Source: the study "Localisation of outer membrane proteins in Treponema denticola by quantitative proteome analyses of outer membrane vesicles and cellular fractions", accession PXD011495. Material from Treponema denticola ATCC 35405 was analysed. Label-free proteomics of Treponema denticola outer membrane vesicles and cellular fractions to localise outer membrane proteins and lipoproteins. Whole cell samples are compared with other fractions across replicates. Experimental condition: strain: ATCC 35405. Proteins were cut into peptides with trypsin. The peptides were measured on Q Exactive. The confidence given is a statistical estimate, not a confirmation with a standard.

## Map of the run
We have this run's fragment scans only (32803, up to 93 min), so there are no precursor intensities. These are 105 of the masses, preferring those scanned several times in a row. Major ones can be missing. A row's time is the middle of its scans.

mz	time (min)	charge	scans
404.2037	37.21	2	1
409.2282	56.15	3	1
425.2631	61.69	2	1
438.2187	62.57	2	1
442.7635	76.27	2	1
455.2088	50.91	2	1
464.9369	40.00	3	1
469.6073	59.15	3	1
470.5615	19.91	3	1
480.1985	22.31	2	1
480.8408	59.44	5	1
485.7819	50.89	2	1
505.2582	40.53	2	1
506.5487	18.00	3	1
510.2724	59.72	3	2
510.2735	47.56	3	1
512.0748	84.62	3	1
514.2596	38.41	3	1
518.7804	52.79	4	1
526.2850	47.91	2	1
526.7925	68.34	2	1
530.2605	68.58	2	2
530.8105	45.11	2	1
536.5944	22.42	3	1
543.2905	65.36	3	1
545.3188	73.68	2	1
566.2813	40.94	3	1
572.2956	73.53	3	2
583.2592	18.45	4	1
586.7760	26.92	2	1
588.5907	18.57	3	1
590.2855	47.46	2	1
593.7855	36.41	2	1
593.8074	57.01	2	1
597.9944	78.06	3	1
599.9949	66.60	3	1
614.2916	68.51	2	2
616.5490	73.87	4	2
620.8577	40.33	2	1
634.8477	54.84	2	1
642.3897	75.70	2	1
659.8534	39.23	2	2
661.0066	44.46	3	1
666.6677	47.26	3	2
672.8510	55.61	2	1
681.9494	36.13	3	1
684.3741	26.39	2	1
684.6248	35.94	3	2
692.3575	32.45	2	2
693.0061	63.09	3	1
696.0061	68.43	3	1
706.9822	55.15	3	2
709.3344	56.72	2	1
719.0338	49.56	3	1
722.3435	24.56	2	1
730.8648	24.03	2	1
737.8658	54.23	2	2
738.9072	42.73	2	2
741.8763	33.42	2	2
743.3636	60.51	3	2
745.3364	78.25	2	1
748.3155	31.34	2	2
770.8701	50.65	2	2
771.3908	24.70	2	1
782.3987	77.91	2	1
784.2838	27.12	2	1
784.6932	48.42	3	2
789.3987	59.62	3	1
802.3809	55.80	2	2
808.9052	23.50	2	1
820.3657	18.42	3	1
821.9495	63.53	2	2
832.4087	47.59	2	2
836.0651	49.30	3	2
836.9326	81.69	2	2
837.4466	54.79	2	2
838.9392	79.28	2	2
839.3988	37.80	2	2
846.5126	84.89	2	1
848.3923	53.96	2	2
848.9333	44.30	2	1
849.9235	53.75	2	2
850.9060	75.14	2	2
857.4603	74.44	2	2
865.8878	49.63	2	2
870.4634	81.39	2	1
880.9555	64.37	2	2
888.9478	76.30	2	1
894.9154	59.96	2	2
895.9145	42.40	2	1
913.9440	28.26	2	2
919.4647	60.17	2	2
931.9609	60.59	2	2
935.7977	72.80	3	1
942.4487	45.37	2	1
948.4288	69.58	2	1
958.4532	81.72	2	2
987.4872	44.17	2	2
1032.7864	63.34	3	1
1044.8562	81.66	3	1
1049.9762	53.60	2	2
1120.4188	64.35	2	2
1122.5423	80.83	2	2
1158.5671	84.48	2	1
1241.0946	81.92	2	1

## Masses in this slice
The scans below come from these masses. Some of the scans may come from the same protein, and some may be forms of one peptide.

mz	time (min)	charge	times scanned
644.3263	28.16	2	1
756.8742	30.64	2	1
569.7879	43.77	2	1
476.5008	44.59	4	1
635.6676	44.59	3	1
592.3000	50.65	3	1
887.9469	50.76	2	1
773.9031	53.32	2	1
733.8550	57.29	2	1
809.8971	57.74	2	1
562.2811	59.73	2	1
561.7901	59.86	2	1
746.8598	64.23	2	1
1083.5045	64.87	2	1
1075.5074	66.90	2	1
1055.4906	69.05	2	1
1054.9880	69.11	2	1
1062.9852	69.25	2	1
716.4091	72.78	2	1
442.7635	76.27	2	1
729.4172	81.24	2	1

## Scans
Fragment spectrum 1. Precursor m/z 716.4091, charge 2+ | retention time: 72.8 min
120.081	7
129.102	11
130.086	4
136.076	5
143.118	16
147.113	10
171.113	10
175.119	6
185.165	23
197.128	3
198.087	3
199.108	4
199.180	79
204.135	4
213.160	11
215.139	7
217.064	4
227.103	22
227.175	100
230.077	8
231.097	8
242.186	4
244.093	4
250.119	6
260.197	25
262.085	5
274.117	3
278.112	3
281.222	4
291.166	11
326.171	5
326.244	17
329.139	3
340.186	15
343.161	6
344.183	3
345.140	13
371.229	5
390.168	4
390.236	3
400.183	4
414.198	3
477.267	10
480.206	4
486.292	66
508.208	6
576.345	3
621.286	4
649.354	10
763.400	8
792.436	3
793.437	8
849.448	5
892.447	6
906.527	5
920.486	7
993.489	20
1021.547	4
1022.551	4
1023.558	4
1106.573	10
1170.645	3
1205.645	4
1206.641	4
Assigned peaks:
mz,ion
129.102,y1-18
130.086,y1-17
136.076,imm Y
147.113,y1
185.165,int. LV-28
197.128,int. IT-18
199.108,int. PE-28
199.180,a2
213.160,int. LV
215.139,int. IT
227.103,int. PE
227.175,b2
231.097,int. TE
242.186,y2-18
244.093,int. EN
250.119,int. NY-28
260.197,y2
278.112,int. NY
326.171,int. ITE-18
326.244,b3
340.186,int. PEL
344.183,int. ITE
345.140,int. TEN
371.229,y3-18
390.168,int. YPE
486.292,y4
508.208,int. TENY
649.354,y5
763.400,y6
892.447,y7
993.489,y8
1106.573,y9
1205.645,y10
1206.641,y10+i
Candidate: LLVITENYPELK - 99%
From: LemA family protein (TDE_0955, Q73P44)

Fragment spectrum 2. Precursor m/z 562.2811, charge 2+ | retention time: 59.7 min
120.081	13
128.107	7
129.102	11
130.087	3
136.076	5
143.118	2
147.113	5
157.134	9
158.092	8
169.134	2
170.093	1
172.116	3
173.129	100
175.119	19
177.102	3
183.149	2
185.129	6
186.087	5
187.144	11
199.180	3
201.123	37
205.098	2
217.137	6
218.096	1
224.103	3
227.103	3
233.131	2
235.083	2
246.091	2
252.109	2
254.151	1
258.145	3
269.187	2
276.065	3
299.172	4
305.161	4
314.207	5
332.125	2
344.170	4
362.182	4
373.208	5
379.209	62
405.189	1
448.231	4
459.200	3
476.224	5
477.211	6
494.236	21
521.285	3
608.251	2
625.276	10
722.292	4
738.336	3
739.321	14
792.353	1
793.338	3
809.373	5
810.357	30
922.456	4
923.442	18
Assigned peaks:
mz,ion
120.081,imm F
157.134,int. IA-28
158.092,y1-17
173.129,a2
175.119,y1
177.102,int. GF-28
185.129,int. IA
186.087,int. AN
201.123,b2
205.098,int. GF
218.096,int. NM-28
246.091,int. NM
299.172,int. IAN
305.161,y2-17
314.207,b3
362.182,y3-17
379.209,y3
476.224,y4-18
477.211,y4-17
494.236,y4
608.251,y5-17
625.276,y5
722.292,y6-17
739.321,y6
810.357,y7
923.442,y8
Candidate: SIIANMN[Deamidated]GFR - 99%
From: LemA family protein (TDE_0955, Q73P44)

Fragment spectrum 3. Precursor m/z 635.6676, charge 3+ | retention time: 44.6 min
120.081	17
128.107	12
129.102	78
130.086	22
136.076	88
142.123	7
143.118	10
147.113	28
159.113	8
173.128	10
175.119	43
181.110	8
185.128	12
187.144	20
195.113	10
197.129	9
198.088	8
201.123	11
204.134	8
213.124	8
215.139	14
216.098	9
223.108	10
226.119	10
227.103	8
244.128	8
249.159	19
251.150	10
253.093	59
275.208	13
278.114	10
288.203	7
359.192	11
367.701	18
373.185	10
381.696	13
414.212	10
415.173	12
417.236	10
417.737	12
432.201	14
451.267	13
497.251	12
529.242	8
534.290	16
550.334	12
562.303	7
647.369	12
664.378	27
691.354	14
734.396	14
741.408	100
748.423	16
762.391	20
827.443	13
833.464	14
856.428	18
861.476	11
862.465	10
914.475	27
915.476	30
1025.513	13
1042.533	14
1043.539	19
Assigned peaks:
mz,ion
136.076,imm Y
175.119,y1
288.203,y2
373.185,b6-17(2+)
381.696,b6(2+)
451.267,y3
550.334,y4
664.378,y5
691.354,b5
734.396,a6
762.391,b6
827.443,y6
856.428,b14-17(2+)
914.475,y7
915.476,y7+i
1025.513,y8-17
1042.533,y8
1043.539,y8+i
Candidate: KRYNEAVQSYNVYIR as its M+2 isotope - 99%
From: LemA family protein (TDE_0955, Q73P44)

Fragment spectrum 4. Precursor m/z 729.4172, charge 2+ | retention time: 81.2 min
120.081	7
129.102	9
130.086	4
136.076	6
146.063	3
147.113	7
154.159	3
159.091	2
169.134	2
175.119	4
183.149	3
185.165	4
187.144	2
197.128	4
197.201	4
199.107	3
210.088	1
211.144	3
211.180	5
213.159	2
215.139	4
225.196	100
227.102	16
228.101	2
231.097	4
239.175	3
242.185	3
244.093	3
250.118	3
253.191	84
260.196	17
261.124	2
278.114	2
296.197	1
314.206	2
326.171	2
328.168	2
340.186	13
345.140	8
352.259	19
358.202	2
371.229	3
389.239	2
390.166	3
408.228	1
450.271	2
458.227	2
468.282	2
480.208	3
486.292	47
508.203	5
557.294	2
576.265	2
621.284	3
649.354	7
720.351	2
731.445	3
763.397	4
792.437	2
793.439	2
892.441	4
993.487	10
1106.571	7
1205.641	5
Compared with scan 1, this peptide measures about 26.02 Da heavier. The peaks in common include that scan's y2, y4, y5, y6, y7, y8, y9 and y10. Moved by the same mass: that scan's b2 to 253.191, b3 to 352.259.
Assigned peaks:
mz,ion
129.102,y1-18
130.086,y1-17
136.076,imm Y
147.113,y1
185.165,int. LV-28
187.144,int. IT-28
197.128,int. IT-18
199.107,int. PE-28
213.159,int. LV
215.139,int. IT
225.196,a2
227.102,int. PE
231.097,int. TE
242.185,y2-18
244.093,int. EN
250.118,int. NY-28
253.191,b2
260.196,y2
261.124,int. YP
278.114,int. NY
296.197,int. VIT-18
314.206,int. VIT
340.186,int. PEL
345.140,int. TEN
352.259,b3
371.229,y3-18
389.239,y3
390.166,int. YPE
458.227,int. ITEN
468.282,y4-18
486.292,y4
508.203,int. TENY
649.354,y5
763.397,y6
892.441,y7
993.487,y8
1106.571,y9
1205.641,y10
Candidate: [Delta:H(2)C(2)]-LLVITENYPELK - 85%; alternatively something unlisted - 15%
From: LemA family protein (TDE_0955, Q73P44)

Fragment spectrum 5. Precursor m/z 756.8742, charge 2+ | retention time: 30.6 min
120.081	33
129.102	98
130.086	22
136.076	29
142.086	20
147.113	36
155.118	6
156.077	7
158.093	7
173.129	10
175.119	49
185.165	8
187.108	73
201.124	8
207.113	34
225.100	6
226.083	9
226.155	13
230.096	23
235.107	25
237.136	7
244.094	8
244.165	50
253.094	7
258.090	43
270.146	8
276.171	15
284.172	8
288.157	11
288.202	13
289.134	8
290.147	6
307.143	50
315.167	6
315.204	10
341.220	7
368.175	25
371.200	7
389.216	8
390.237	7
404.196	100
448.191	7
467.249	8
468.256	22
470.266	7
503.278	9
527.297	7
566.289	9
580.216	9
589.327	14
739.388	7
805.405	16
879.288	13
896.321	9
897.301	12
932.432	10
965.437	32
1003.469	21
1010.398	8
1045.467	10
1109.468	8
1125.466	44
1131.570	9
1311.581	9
Assigned peaks:
mz,ion
120.081,imm F
129.102,y1-18
130.086,y1-17
136.076,imm Y
147.113,y1
207.113,a2
226.155,y2-18
235.107,b2
244.165,y2
270.146,int. TAP
315.167,int. KAD
315.204,y3
503.278,y5
566.289,y11(2+)
932.432,y9
1003.469,y10
1131.570,y11
Candidate: AYFKADDQASTAPK - 90%
From: LemA family protein (TDE_0955, Q73P44)

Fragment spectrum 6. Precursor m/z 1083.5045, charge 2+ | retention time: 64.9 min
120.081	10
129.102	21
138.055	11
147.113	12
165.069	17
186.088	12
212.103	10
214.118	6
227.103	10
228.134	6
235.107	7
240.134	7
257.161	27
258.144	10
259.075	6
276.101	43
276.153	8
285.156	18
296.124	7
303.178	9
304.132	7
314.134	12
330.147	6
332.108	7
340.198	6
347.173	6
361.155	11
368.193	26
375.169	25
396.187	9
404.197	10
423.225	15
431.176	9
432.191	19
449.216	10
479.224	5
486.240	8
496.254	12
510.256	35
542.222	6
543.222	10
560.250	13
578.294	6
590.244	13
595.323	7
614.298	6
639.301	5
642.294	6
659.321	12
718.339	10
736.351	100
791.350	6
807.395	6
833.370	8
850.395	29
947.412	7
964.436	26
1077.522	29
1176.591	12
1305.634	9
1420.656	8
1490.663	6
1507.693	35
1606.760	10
Assigned peaks:
mz,ion
120.081,imm F
129.102,y1-18
147.113,y1
186.088,b3
212.103,int. NP
214.118,int. GGV
227.103,int. PE
228.134,int. QV
235.107,int. SF
257.161,a4
258.144,y2-18
276.101,int. M[Oxidation]Q
276.153,y2
285.156,b4
296.124,int. PES-18
304.132,int. GVM[Oxidation]
314.134,int. PES
332.108,int. SDE
361.155,int. GGVM[Oxidation]
368.193,b5-64
375.169,int. VM[Oxidation]Q
404.197,a5
423.225,y3
431.176,int. VSDE
432.191,b5
496.254,b6-64
510.256,y4
543.222,b6-17
560.250,b6
590.244,int. PESFE
595.323,b7-64
639.301,y5
642.294,b7-17
659.321,b7
718.339,y6-18
736.351,y6
833.370,y7-17
850.395,y7
947.412,y8-17
964.436,y8
1077.522,y9
1176.591,y10
1305.634,y11
1420.656,y12
1490.663,y13-17
1507.693,y13
1606.760,y14
Candidate: AGGVM[Oxidation]QVSDEVLNNPESFEK - 99%
From: LemA family protein (TDE_0955, Q73P44)

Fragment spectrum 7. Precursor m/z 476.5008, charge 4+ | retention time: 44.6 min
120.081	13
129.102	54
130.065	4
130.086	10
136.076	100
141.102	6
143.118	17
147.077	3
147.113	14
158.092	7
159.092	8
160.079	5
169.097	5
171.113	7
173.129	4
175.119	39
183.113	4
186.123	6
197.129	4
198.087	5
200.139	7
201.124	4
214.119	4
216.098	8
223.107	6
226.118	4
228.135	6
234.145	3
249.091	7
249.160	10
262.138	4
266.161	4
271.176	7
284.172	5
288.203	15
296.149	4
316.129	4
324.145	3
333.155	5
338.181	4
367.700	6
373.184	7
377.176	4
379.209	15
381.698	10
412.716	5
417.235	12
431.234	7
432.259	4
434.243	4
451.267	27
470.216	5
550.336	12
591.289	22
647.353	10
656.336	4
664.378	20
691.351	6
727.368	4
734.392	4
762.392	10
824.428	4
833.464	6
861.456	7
Assigned peaks:
mz,ion
136.076,imm Y
143.118,int. AV-28
158.092,y1-17
171.113,int. AV
175.119,y1
186.123,int. NV-28
198.087,int. QS-18
200.139,int. VQ-28
214.119,int. NV
216.098,int. QS
228.135,int. VQ
271.176,y2-17
288.203,y2
373.184,b6-17(2+)
381.698,b6(2+)
431.234,b7(2+)
434.243,y3-17
451.267,y3
550.336,y4
647.353,y5-17
664.378,y5
691.351,b5
734.392,a6
762.392,b6
833.464,a7
861.456,b7
Candidate: KRYNEAVQSYNVYIR - 99%
From: LemA family protein (TDE_0955, Q73P44)

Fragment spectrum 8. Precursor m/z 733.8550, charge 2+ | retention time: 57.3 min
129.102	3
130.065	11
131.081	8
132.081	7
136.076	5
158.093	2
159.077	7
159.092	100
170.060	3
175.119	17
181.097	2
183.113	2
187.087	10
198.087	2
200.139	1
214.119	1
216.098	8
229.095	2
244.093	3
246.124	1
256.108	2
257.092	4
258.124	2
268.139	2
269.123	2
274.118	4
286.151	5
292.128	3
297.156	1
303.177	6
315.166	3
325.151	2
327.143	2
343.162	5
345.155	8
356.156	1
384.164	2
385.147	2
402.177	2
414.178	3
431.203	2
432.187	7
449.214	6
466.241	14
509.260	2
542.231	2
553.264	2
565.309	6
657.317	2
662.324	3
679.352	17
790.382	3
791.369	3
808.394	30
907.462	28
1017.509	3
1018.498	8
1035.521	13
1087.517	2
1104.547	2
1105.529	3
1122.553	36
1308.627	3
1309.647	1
Assigned peaks:
mz,ion
131.081,a2
136.076,imm Y
158.093,y1-17
159.077,b2
159.092,imm W
175.119,y1
198.087,int. SQ-18
214.119,int. NV
216.098,int. SQ
244.093,int. EN
246.124,int. WS-28
256.108,int. WS-18
258.124,int. AW
274.118,int. WS
286.151,y2-17
292.128,int. YQ
297.156,int. SQV-18
303.177,y2
315.166,int. SQV
325.151,int. VEN-18
327.143,b3-18
343.162,int. VEN
345.155,b3
384.164,int. WSQ-18
402.177,int. WSQ
414.178,b4-18
432.187,b4
449.214,y3-17
466.241,y3
509.260,y8-18(2+)
542.231,b5-18
553.264,y9-17(2+)
565.309,y4
662.324,y5-17
679.352,y5
790.382,y6-18
791.369,y6-17
808.394,y6
907.462,y7
1017.509,y8-18
1018.498,y8-17
1035.521,y8
1104.547,y9-18
1105.529,y9-17
1122.553,y9
1308.627,y10
Candidate: SAWSQVENVYQR - 99%
From: LemA family protein (TDE_0955, Q73P44)

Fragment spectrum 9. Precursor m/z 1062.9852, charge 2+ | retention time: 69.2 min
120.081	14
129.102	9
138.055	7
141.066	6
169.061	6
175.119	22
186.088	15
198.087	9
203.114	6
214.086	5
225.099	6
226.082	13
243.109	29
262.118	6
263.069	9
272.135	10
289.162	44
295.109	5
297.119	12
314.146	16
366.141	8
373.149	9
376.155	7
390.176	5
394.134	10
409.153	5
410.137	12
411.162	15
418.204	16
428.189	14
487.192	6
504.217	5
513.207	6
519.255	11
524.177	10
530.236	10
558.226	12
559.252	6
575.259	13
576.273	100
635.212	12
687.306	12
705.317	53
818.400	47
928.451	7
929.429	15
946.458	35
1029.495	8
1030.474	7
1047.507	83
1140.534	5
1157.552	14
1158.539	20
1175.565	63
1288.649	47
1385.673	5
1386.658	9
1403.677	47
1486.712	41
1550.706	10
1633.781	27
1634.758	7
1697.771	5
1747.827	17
Assigned peaks:
mz,ion
120.081,imm F
169.061,b2-17
175.119,y1
186.088,b2
243.109,int. NQ
262.118,int. NF
263.069,int. M[Oxidation]D
272.135,y2-17
289.162,y2
295.109,int. FM[Oxidation]
297.119,b3-17
314.146,b3
376.155,int. M[Oxidation]DL
390.176,int. QNF
409.153,int. NFM[Oxidation]
410.137,int. FM[Oxidation]D
411.162,b4-17
418.204,y3
428.189,b4
504.217,int. NQNF
519.255,y4
524.177,int. NFM[Oxidation]D
558.226,b5-17
559.252,y5-17
575.259,b5
576.273,y5
687.306,y6-18
705.317,y6
818.400,y7
928.451,y8-18
929.429,y8-17
946.458,y8
1029.495,y9-18
1030.474,y9-17
1047.507,y9
1157.552,y10-18
1158.539,y10-17
1175.565,y10
1288.649,y11
1385.673,y12-18
1386.658,y12-17
1403.677,y12
1486.712,y13-64
1550.706,y13
1633.781,y14-64
1697.771,y14
1747.827,y15-64
Candidate: ANQNFM[Oxidation]DLQTQLEGTENR - 99%
From: LemA family protein (TDE_0955, Q73P44)

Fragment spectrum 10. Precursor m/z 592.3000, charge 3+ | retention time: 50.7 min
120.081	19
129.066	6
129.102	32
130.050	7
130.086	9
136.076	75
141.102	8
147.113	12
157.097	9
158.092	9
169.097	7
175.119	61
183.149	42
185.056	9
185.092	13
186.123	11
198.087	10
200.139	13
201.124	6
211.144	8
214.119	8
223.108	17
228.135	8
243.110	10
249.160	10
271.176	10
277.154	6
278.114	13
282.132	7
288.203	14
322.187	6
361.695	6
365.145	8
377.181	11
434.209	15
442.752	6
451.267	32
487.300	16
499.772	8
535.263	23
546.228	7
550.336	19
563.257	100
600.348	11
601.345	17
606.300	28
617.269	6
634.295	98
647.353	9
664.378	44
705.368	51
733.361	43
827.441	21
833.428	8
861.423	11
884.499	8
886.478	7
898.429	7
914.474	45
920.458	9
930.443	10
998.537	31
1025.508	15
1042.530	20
Relative to scan 7, this peptide measures about 128.10 Da lighter. Recurring here: that scan's y1, y2, y3, y4 and y5. Moved by the same mass: that scan's b5 to 563.257 (b4 here), b6 to 634.295 (b5 here), b7 to 733.361 (b6 here).
Assigned peaks:
mz,ion
136.076,imm Y
158.092,y1-17
175.119,y1
186.123,int. NV-28
200.139,int. VQ-28
214.119,int. NV
228.135,int. VQ
249.160,int. YI-28
271.176,y2-17
277.154,int. YI
278.114,int. YN
282.132,b4(2+)
288.203,y2
365.145,int. SYN
377.181,int. YNV
451.267,y3
535.263,a4
546.228,b4-17
550.336,y4
563.257,b4
606.300,a5
617.269,b5-17
634.295,b5
647.353,y5-17
664.378,y5
705.368,a6
733.361,b6
827.441,y6
833.428,a7
861.423,b7
914.474,y7
930.443,b8-18
1025.508,y8-17
1042.530,y8
Candidate: RYNEAVQSYNVYIR - 99%
From: LemA family protein (TDE_0955, Q73P44)

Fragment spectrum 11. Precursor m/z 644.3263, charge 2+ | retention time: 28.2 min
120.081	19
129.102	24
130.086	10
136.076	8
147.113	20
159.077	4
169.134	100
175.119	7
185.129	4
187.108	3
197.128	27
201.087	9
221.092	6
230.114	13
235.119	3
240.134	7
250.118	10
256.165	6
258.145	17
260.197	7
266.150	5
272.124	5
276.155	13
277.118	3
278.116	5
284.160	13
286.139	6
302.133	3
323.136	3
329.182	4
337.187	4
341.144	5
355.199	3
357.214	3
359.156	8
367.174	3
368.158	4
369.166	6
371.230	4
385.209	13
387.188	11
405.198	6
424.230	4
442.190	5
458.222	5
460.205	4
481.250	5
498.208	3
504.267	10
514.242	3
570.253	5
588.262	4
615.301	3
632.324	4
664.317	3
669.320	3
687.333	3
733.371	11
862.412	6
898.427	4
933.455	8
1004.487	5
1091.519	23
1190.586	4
Assigned peaks: nothing assigned
Candidate: no peptide assigned

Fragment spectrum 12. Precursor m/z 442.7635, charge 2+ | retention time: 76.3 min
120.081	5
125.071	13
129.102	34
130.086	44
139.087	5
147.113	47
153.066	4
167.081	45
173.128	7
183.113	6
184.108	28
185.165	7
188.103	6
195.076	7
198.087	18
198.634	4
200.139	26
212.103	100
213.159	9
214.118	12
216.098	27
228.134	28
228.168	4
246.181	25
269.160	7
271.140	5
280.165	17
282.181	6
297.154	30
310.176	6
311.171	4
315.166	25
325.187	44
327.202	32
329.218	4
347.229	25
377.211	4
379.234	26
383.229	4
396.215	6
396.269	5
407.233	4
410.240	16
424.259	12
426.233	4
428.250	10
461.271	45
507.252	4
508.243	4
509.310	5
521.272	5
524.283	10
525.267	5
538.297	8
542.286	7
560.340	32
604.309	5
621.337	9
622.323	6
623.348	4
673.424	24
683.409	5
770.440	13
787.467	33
Assigned peaks:
mz,ion
129.102,y1-18
130.086,y1-17
147.113,y1
184.108,a2
185.165,int. LV-28
188.103,int. NT-28
195.076,b2-17
198.087,int. NT-18
200.139,int. NL-28
212.103,b2
213.159,int. LV
214.118,int. VN
216.098,int. NT
228.134,int. NL
246.181,y2
297.154,int. VNT-18
315.166,int. VNT
325.187,b3
327.202,int. NLV
329.218,y3-18
347.229,y3
407.233,b4-17
424.259,b4
428.250,int. LVNT
461.271,y4
521.272,b5-17
538.297,b5
560.340,y5
621.337,b6-18
622.323,b6-17
673.424,y6
770.440,y7-17
787.467,y7
Candidate: PNLVNTVK - 99%
From: LemA family protein (TDE_0955, Q73P44)

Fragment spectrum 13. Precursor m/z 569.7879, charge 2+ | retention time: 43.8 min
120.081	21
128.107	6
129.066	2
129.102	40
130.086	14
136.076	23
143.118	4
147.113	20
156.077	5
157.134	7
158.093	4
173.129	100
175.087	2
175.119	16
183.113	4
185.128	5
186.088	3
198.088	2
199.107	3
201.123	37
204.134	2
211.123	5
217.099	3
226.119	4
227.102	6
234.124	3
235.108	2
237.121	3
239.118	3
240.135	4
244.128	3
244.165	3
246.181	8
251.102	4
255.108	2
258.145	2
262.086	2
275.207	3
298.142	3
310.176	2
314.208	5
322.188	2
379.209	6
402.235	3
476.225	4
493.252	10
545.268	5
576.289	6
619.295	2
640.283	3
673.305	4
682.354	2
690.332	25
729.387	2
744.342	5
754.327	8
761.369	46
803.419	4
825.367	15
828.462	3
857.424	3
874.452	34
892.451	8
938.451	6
Relative to scan 2, this peptide measures about 15.01 Da heavier. Shared peaks include scan 2's b2, b3, y1 and y3. Moved by the same mass: that scan's y5 to 640.283, y6 to 754.327, y7 to 825.367, y8 to 938.451.
Assigned peaks:
mz,ion
120.081,imm F
157.134,int. IA-28
158.093,y1-17
173.129,a2
175.119,y1
183.113,b2-18
185.128,int. IA
186.088,int. AN
201.123,b2
262.086,int. NM[Oxidation]
314.208,b3
322.188,y2
379.209,y3
476.225,y4-17
493.252,y4
576.289,y5-64
640.283,y5
690.332,y6-64
754.327,y6
761.369,y7-64
825.367,y7
874.452,y8-64
938.451,y8
Candidate: SIIANM[Oxidation]NGFR - 99%
From: LemA family protein (TDE_0955, Q73P44)

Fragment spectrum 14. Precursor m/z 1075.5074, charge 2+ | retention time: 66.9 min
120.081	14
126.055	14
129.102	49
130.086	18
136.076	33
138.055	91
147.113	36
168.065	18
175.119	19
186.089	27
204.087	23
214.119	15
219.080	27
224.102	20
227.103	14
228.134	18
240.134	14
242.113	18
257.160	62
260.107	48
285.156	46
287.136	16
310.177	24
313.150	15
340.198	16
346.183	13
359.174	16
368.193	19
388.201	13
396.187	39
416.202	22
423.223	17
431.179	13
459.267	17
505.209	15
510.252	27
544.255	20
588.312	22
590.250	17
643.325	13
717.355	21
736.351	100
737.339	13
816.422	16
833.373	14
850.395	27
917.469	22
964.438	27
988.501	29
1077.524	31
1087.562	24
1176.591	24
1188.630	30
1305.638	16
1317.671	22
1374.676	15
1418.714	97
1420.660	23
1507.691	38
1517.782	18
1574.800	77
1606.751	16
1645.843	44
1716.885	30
Against scan 6, the neutral mass is about 15.99 Da lighter. Recurring here: scan 6's y7, y8, y9, y10, y11, y12, y13 and y14. Moved by the same mass: that scan's b6 to 544.255, b7 to 643.325.
Assigned peaks:
mz,ion
120.081,imm F
129.102,y1-18
130.086,y1-17
147.113,y1
186.089,b3
214.119,int. GGV
257.160,a4
285.156,b4
359.174,int. VMQ
423.223,y3
431.179,int. VSDE
510.252,y4
544.255,b6
590.250,int. PESFE
643.325,b7
736.351,y6
833.373,y7-17
850.395,y7
964.438,y8
1077.524,y9
1176.591,y10
1305.638,y11
1420.660,y12
1507.691,y13
1606.751,y14
Candidate: AGGVMQVSDEVLNNPESFEK - 99%
From: LemA family protein (TDE_0955, Q73P44)

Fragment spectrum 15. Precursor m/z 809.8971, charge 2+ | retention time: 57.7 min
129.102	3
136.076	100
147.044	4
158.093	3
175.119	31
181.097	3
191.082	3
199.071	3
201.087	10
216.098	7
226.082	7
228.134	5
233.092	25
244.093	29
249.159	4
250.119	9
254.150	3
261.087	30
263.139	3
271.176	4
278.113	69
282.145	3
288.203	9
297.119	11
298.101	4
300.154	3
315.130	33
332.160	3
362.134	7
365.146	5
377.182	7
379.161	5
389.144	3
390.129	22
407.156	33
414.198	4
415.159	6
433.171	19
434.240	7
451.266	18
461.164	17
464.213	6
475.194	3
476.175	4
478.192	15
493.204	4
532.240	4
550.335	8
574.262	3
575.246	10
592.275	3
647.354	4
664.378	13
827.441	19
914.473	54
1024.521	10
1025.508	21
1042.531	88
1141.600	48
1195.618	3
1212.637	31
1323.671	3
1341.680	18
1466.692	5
Compared with scan 10, this peptide measures about 156.10 Da lighter. Shared peaks include that scan's y1, y2, y3, y4, y5, y6, y7 and y8. Shifted by that mass: that scan's b4 to 407.156 (b3 here), b5 to 478.192 (b4 here).
Assigned peaks:
mz,ion
136.076,imm Y
158.093,y1-17
175.119,y1
201.087,int. EA
216.098,int. QS
226.082,int. NE-18
228.134,int. VQ
244.093,int. NE
250.119,a2
261.087,b2-17
263.139,int. VY
271.176,y2-17
278.113,b2
282.145,int. EAV-18
288.203,y2
297.119,int. NEA-18
300.154,int. EAV
315.130,int. NEA
365.146,int. SYN
377.182,int. YNV
379.161,a3
389.144,b3-18
390.129,b3-17
407.156,b3
414.198,int. NEAV
434.240,y3-17
451.266,y3
461.164,b4-17
464.213,int. SYNV
478.192,b4
493.204,int. QSYN
550.335,y4
647.354,y5-17
664.378,y5
827.441,y6
914.473,y7
1024.521,y8-18
1025.508,y8-17
1042.531,y8
1141.600,y9
1195.618,y10-17
1212.637,y10
1323.671,y11-18
1341.680,y11
Candidate: YNEAVQSYNVYIR - 99%
From: LemA family protein (TDE_0955, Q73P44)

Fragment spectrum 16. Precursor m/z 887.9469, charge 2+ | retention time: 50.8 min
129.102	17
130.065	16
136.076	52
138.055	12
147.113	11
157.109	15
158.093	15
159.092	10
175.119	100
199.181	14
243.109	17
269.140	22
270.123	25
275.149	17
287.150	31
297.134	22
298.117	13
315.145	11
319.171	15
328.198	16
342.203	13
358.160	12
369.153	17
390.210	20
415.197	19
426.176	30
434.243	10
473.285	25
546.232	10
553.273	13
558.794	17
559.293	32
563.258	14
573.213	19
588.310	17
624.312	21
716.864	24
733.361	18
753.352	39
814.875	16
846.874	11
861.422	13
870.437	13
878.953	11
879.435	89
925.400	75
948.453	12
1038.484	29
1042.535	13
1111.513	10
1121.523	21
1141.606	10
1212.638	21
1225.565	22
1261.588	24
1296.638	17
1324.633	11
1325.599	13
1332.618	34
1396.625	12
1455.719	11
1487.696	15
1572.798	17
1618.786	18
The same neutral mass as scan 10, at another charge and at about the same time. Shared peaks include that scan's b4, b6, b7, y1 and y8.
Assigned peaks:
mz,ion
136.076,imm Y
157.109,y1-18
158.093,y1-17
175.119,y1
434.243,y3-17
546.232,b4-17
563.258,b4
733.361,b6
861.422,b7
878.953,precursor-18(2+)
879.435,precursor-17(2+)
948.453,b8
1042.535,y8
1111.513,b9
1141.606,y9
1212.638,y10
1225.565,b10
1296.638,a11
1324.633,b11
1455.719,y12
1487.696,b12
1618.786,y13
Candidate: RYNEAVQSYNVYIR - 99%
From: LemA family protein (TDE_0955, Q73P44)

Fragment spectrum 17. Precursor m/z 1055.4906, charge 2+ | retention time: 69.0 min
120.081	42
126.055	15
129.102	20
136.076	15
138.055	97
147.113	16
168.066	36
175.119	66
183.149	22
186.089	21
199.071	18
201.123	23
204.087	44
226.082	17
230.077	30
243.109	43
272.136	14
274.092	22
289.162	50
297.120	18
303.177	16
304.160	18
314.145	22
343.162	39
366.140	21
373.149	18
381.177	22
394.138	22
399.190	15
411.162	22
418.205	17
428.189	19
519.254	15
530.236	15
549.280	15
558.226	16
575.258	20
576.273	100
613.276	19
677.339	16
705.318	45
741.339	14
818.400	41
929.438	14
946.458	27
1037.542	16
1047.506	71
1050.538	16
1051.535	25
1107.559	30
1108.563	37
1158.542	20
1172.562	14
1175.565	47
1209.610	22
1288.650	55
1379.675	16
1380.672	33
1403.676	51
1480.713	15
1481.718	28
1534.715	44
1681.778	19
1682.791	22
Assigned peaks:
mz,ion
120.081,imm F
175.119,y1
186.089,b2
243.109,int. NQ
272.136,y2-17
289.162,y2
297.120,b3-17
314.145,b3
411.162,b4-17
418.205,y3
428.189,b4
519.254,y4
558.226,b5-17
575.258,b5
576.273,y5
705.318,y6
818.400,y7
929.438,y8-17
946.458,y8
1047.506,y9
1158.542,y10-17
1175.565,y10
1288.650,y11
1403.676,y12
1534.715,y13
1681.778,y14
1682.791,y14+i
Candidate: ANQNFMDLQTQLEGTENR as its M+1 isotope - 99%
From: LemA family protein (TDE_0955, Q73P44)

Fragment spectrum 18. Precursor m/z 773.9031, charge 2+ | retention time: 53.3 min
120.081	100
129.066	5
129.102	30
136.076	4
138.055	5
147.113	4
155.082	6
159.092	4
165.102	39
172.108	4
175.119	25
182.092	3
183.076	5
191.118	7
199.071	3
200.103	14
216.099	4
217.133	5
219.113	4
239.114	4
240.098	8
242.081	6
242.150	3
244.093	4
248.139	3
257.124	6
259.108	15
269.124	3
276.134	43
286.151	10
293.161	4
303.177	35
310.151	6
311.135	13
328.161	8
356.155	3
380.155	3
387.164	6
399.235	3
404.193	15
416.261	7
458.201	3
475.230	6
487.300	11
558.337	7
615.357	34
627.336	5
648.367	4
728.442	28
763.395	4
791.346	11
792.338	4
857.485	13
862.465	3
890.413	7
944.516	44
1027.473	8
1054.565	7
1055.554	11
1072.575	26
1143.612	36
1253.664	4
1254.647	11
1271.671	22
Assigned peaks:
mz,ion
120.081,imm F
129.066,int. GA
172.108,int. QA-28
175.119,y1
200.103,int. QA
216.099,int. QS
242.150,int. LQ
248.139,a2
257.124,int. QQ
259.108,b2-17
276.134,b2
286.151,y2-17
303.177,y2
328.161,int. QQA
387.164,b3-17
399.235,y3-17
404.193,b3
416.261,y3
458.201,b4-17
475.230,b4
487.300,y4
558.337,y5
615.357,y6
627.336,y12-18(2+)
728.442,y7
857.485,y8
944.516,y9
1054.565,y10-18
1055.554,y10-17
1072.575,y10
1143.612,y11
1253.664,y12-18
1254.647,y12-17
1271.671,y12
Candidate: FQQAQSELGAALQR - 99%
From: LemA family protein (TDE_0955, Q73P44)

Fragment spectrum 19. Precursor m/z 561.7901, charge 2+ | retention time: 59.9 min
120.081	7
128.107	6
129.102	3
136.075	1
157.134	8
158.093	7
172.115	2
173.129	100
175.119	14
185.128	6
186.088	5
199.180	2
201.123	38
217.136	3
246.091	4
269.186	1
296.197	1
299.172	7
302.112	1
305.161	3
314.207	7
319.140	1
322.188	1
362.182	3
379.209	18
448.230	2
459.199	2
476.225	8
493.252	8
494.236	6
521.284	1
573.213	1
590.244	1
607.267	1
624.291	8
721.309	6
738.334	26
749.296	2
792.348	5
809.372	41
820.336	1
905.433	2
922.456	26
Against scan 2, this peptide measures about 0.98 Da lighter. Shared peaks include that scan's b2, b3, y1 and y3. Moved by the same mass: scan 2's y4 to 493.252, y5 to 624.291, y6 to 738.334, y7 to 809.372, y8 to 922.456.
Assigned peaks:
mz,ion
120.081,imm F
157.134,int. IA-28
158.093,y1-17
173.129,a2
175.119,y1
185.128,int. IA
186.088,int. AN
201.123,b2
246.091,int. NM
296.197,b3-18
299.172,int. IAN
305.161,y2-17
314.207,b3
319.140,int. NGF
322.188,y2
362.182,y3-17
379.209,y3
476.225,y4-17
493.252,y4
607.267,y5-17
624.291,y5
721.309,y6-17
738.334,y6
792.348,y7-17
809.372,y7
905.433,y8-17
922.456,y8
Candidate: SIIANMNGFR - 99%
From: LemA family protein (TDE_0955, Q73P44)

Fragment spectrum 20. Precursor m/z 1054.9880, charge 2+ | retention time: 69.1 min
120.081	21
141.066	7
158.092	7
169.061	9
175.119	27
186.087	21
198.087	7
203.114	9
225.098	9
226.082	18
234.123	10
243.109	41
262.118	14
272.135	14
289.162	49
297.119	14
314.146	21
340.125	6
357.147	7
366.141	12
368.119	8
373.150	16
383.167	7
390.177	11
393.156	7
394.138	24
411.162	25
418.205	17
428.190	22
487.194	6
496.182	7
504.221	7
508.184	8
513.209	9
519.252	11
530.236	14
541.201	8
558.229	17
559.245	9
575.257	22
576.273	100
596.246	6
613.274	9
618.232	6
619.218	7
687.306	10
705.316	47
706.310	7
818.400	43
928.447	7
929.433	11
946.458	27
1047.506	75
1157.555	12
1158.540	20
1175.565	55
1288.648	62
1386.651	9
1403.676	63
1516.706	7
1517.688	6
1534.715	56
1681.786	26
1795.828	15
Against scan 9, the neutral mass is about 15.99 Da lighter. The peaks in common include that scan's y5, y6, y7, y8, y9, y10, y11 and y12. Moved by the same mass: that scan's y13 to 1534.715, y14 to 1681.786.
Assigned peaks:
mz,ion
120.081,imm F
158.092,a2
169.061,b2-17
175.119,y1
186.087,b2
234.123,int. NF-28
243.109,int. NQ
262.118,int. NF
272.135,y2-17
289.162,y2
297.119,b3-17
314.146,b3
390.177,int. QNF
393.156,int. NFM
411.162,b4-17
418.205,y3
428.190,b4
504.221,int. NQNF
508.184,int. NFMD
519.252,y4
558.229,b5-17
559.245,y5-17
575.257,b5
576.273,y5
687.306,y6-18
705.316,y6
818.400,y7
928.447,y8-18
929.433,y8-17
946.458,y8
1047.506,y9
1157.555,y10-18
1158.540,y10-17
1175.565,y10
1288.648,y11
1386.651,b12-18
1403.676,y12
1516.706,y13-18
1517.688,y13-17
1534.715,y13
1681.786,y14
1795.828,y15
Candidate: ANQNFMDLQTQLEGTENR - 99%
From: LemA family protein (TDE_0955, Q73P44)

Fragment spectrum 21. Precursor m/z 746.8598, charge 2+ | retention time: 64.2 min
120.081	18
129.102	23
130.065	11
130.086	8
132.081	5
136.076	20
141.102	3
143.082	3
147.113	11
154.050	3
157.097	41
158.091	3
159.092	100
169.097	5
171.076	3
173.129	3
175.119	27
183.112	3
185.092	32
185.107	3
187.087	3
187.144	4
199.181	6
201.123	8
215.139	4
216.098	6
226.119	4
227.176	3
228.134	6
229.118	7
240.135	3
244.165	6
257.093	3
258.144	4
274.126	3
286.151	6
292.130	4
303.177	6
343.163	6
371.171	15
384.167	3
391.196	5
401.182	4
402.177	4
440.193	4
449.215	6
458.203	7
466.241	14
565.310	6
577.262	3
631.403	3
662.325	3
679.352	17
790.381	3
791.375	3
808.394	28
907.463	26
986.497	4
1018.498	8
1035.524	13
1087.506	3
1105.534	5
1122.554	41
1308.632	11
Against scan 8, this peptide measures about 26.01 Da heavier. The peaks in common include scan 8's y3, y4, y5, y6, y7, y8, y9 and y10. Moved by the same mass: that scan's b2 to 185.092, b3 to 371.171, b4 to 458.203.
Assigned peaks:
mz,ion
136.076,imm Y
157.097,a2
158.091,y1-17
159.092,imm W
175.119,y1
185.092,b2
201.123,int. VE-28
216.098,int. SQ
228.134,int. QV
229.118,int. VE
286.151,y2-17
292.130,int. YQ
303.177,y2
343.163,int. VEN
371.171,b3
384.167,int. WSQ-18
391.196,int. VYQ
402.177,int. WSQ
440.193,b4-18
449.215,y3-17
458.203,b4
466.241,y3
565.310,y4
662.325,y5-17
679.352,y5
790.381,y6-18
791.375,y6-17
808.394,y6
907.463,y7
1018.498,y8-17
1035.524,y8
1105.534,y9-17
1122.554,y9
1308.632,y10
Candidate: [Delta:H(2)C(2)]-SAWSQVENVYQR - 85%; alternatively something unlisted - 15%
From: LemA family protein (TDE_0955, Q73P44)

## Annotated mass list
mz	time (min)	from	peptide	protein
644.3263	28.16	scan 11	unknown	-
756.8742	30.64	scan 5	AYFKADDQASTAPK	LemA family protein (Q73P44)
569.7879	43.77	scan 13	SIIANM[Oxidation]NGFR	LemA family protein (Q73P44)
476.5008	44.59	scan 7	KRYNEAVQSYNVYIR	LemA family protein (Q73P44)
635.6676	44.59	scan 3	KRYNEAVQSYNVYIR as its M+2 isotope	LemA family protein (Q73P44)
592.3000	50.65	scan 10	RYNEAVQSYNVYIR	LemA family protein (Q73P44)
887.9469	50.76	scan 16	RYNEAVQSYNVYIR	LemA family protein (Q73P44)
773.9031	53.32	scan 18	FQQAQSELGAALQR	LemA family protein (Q73P44)
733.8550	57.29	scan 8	SAWSQVENVYQR	LemA family protein (Q73P44)
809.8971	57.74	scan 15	YNEAVQSYNVYIR	LemA family protein (Q73P44)
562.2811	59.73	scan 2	SIIANMN[Deamidated]GFR	LemA family protein (Q73P44)
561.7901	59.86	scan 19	SIIANMNGFR	LemA family protein (Q73P44)
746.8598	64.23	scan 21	[Delta:H(2)C(2)]-SAWSQVENVYQR	LemA family protein (Q73P44)
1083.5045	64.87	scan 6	AGGVM[Oxidation]QVSDEVLNNPESFEK	LemA family protein (Q73P44)
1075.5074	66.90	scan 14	AGGVMQVSDEVLNNPESFEK	LemA family protein (Q73P44)
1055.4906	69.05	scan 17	ANQNFMDLQTQLEGTENR as its M+1 isotope	LemA family protein (Q73P44)
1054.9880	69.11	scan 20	ANQNFMDLQTQLEGTENR	LemA family protein (Q73P44)
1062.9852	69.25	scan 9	ANQNFM[Oxidation]DLQTQLEGTENR	LemA family protein (Q73P44)
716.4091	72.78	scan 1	LLVITENYPELK	LemA family protein (Q73P44)
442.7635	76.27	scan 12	PNLVNTVK	LemA family protein (Q73P44)
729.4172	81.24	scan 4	[Delta:H(2)C(2)]-LLVITENYPELK	LemA family protein (Q73P44)

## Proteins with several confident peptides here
- Scans 1, 2, 3, 4, 5, 6, 7, 8, 9, 10, 12, 13, 14, 15, 16, 17, 18, 19, 20 and 21: 11 peptides of LemA family protein (TDE_0955, Q73P44). These scans cover residues 42-53, 59-66, 86-149, 155-169, 174-183 and 186-199 of its 202 residues.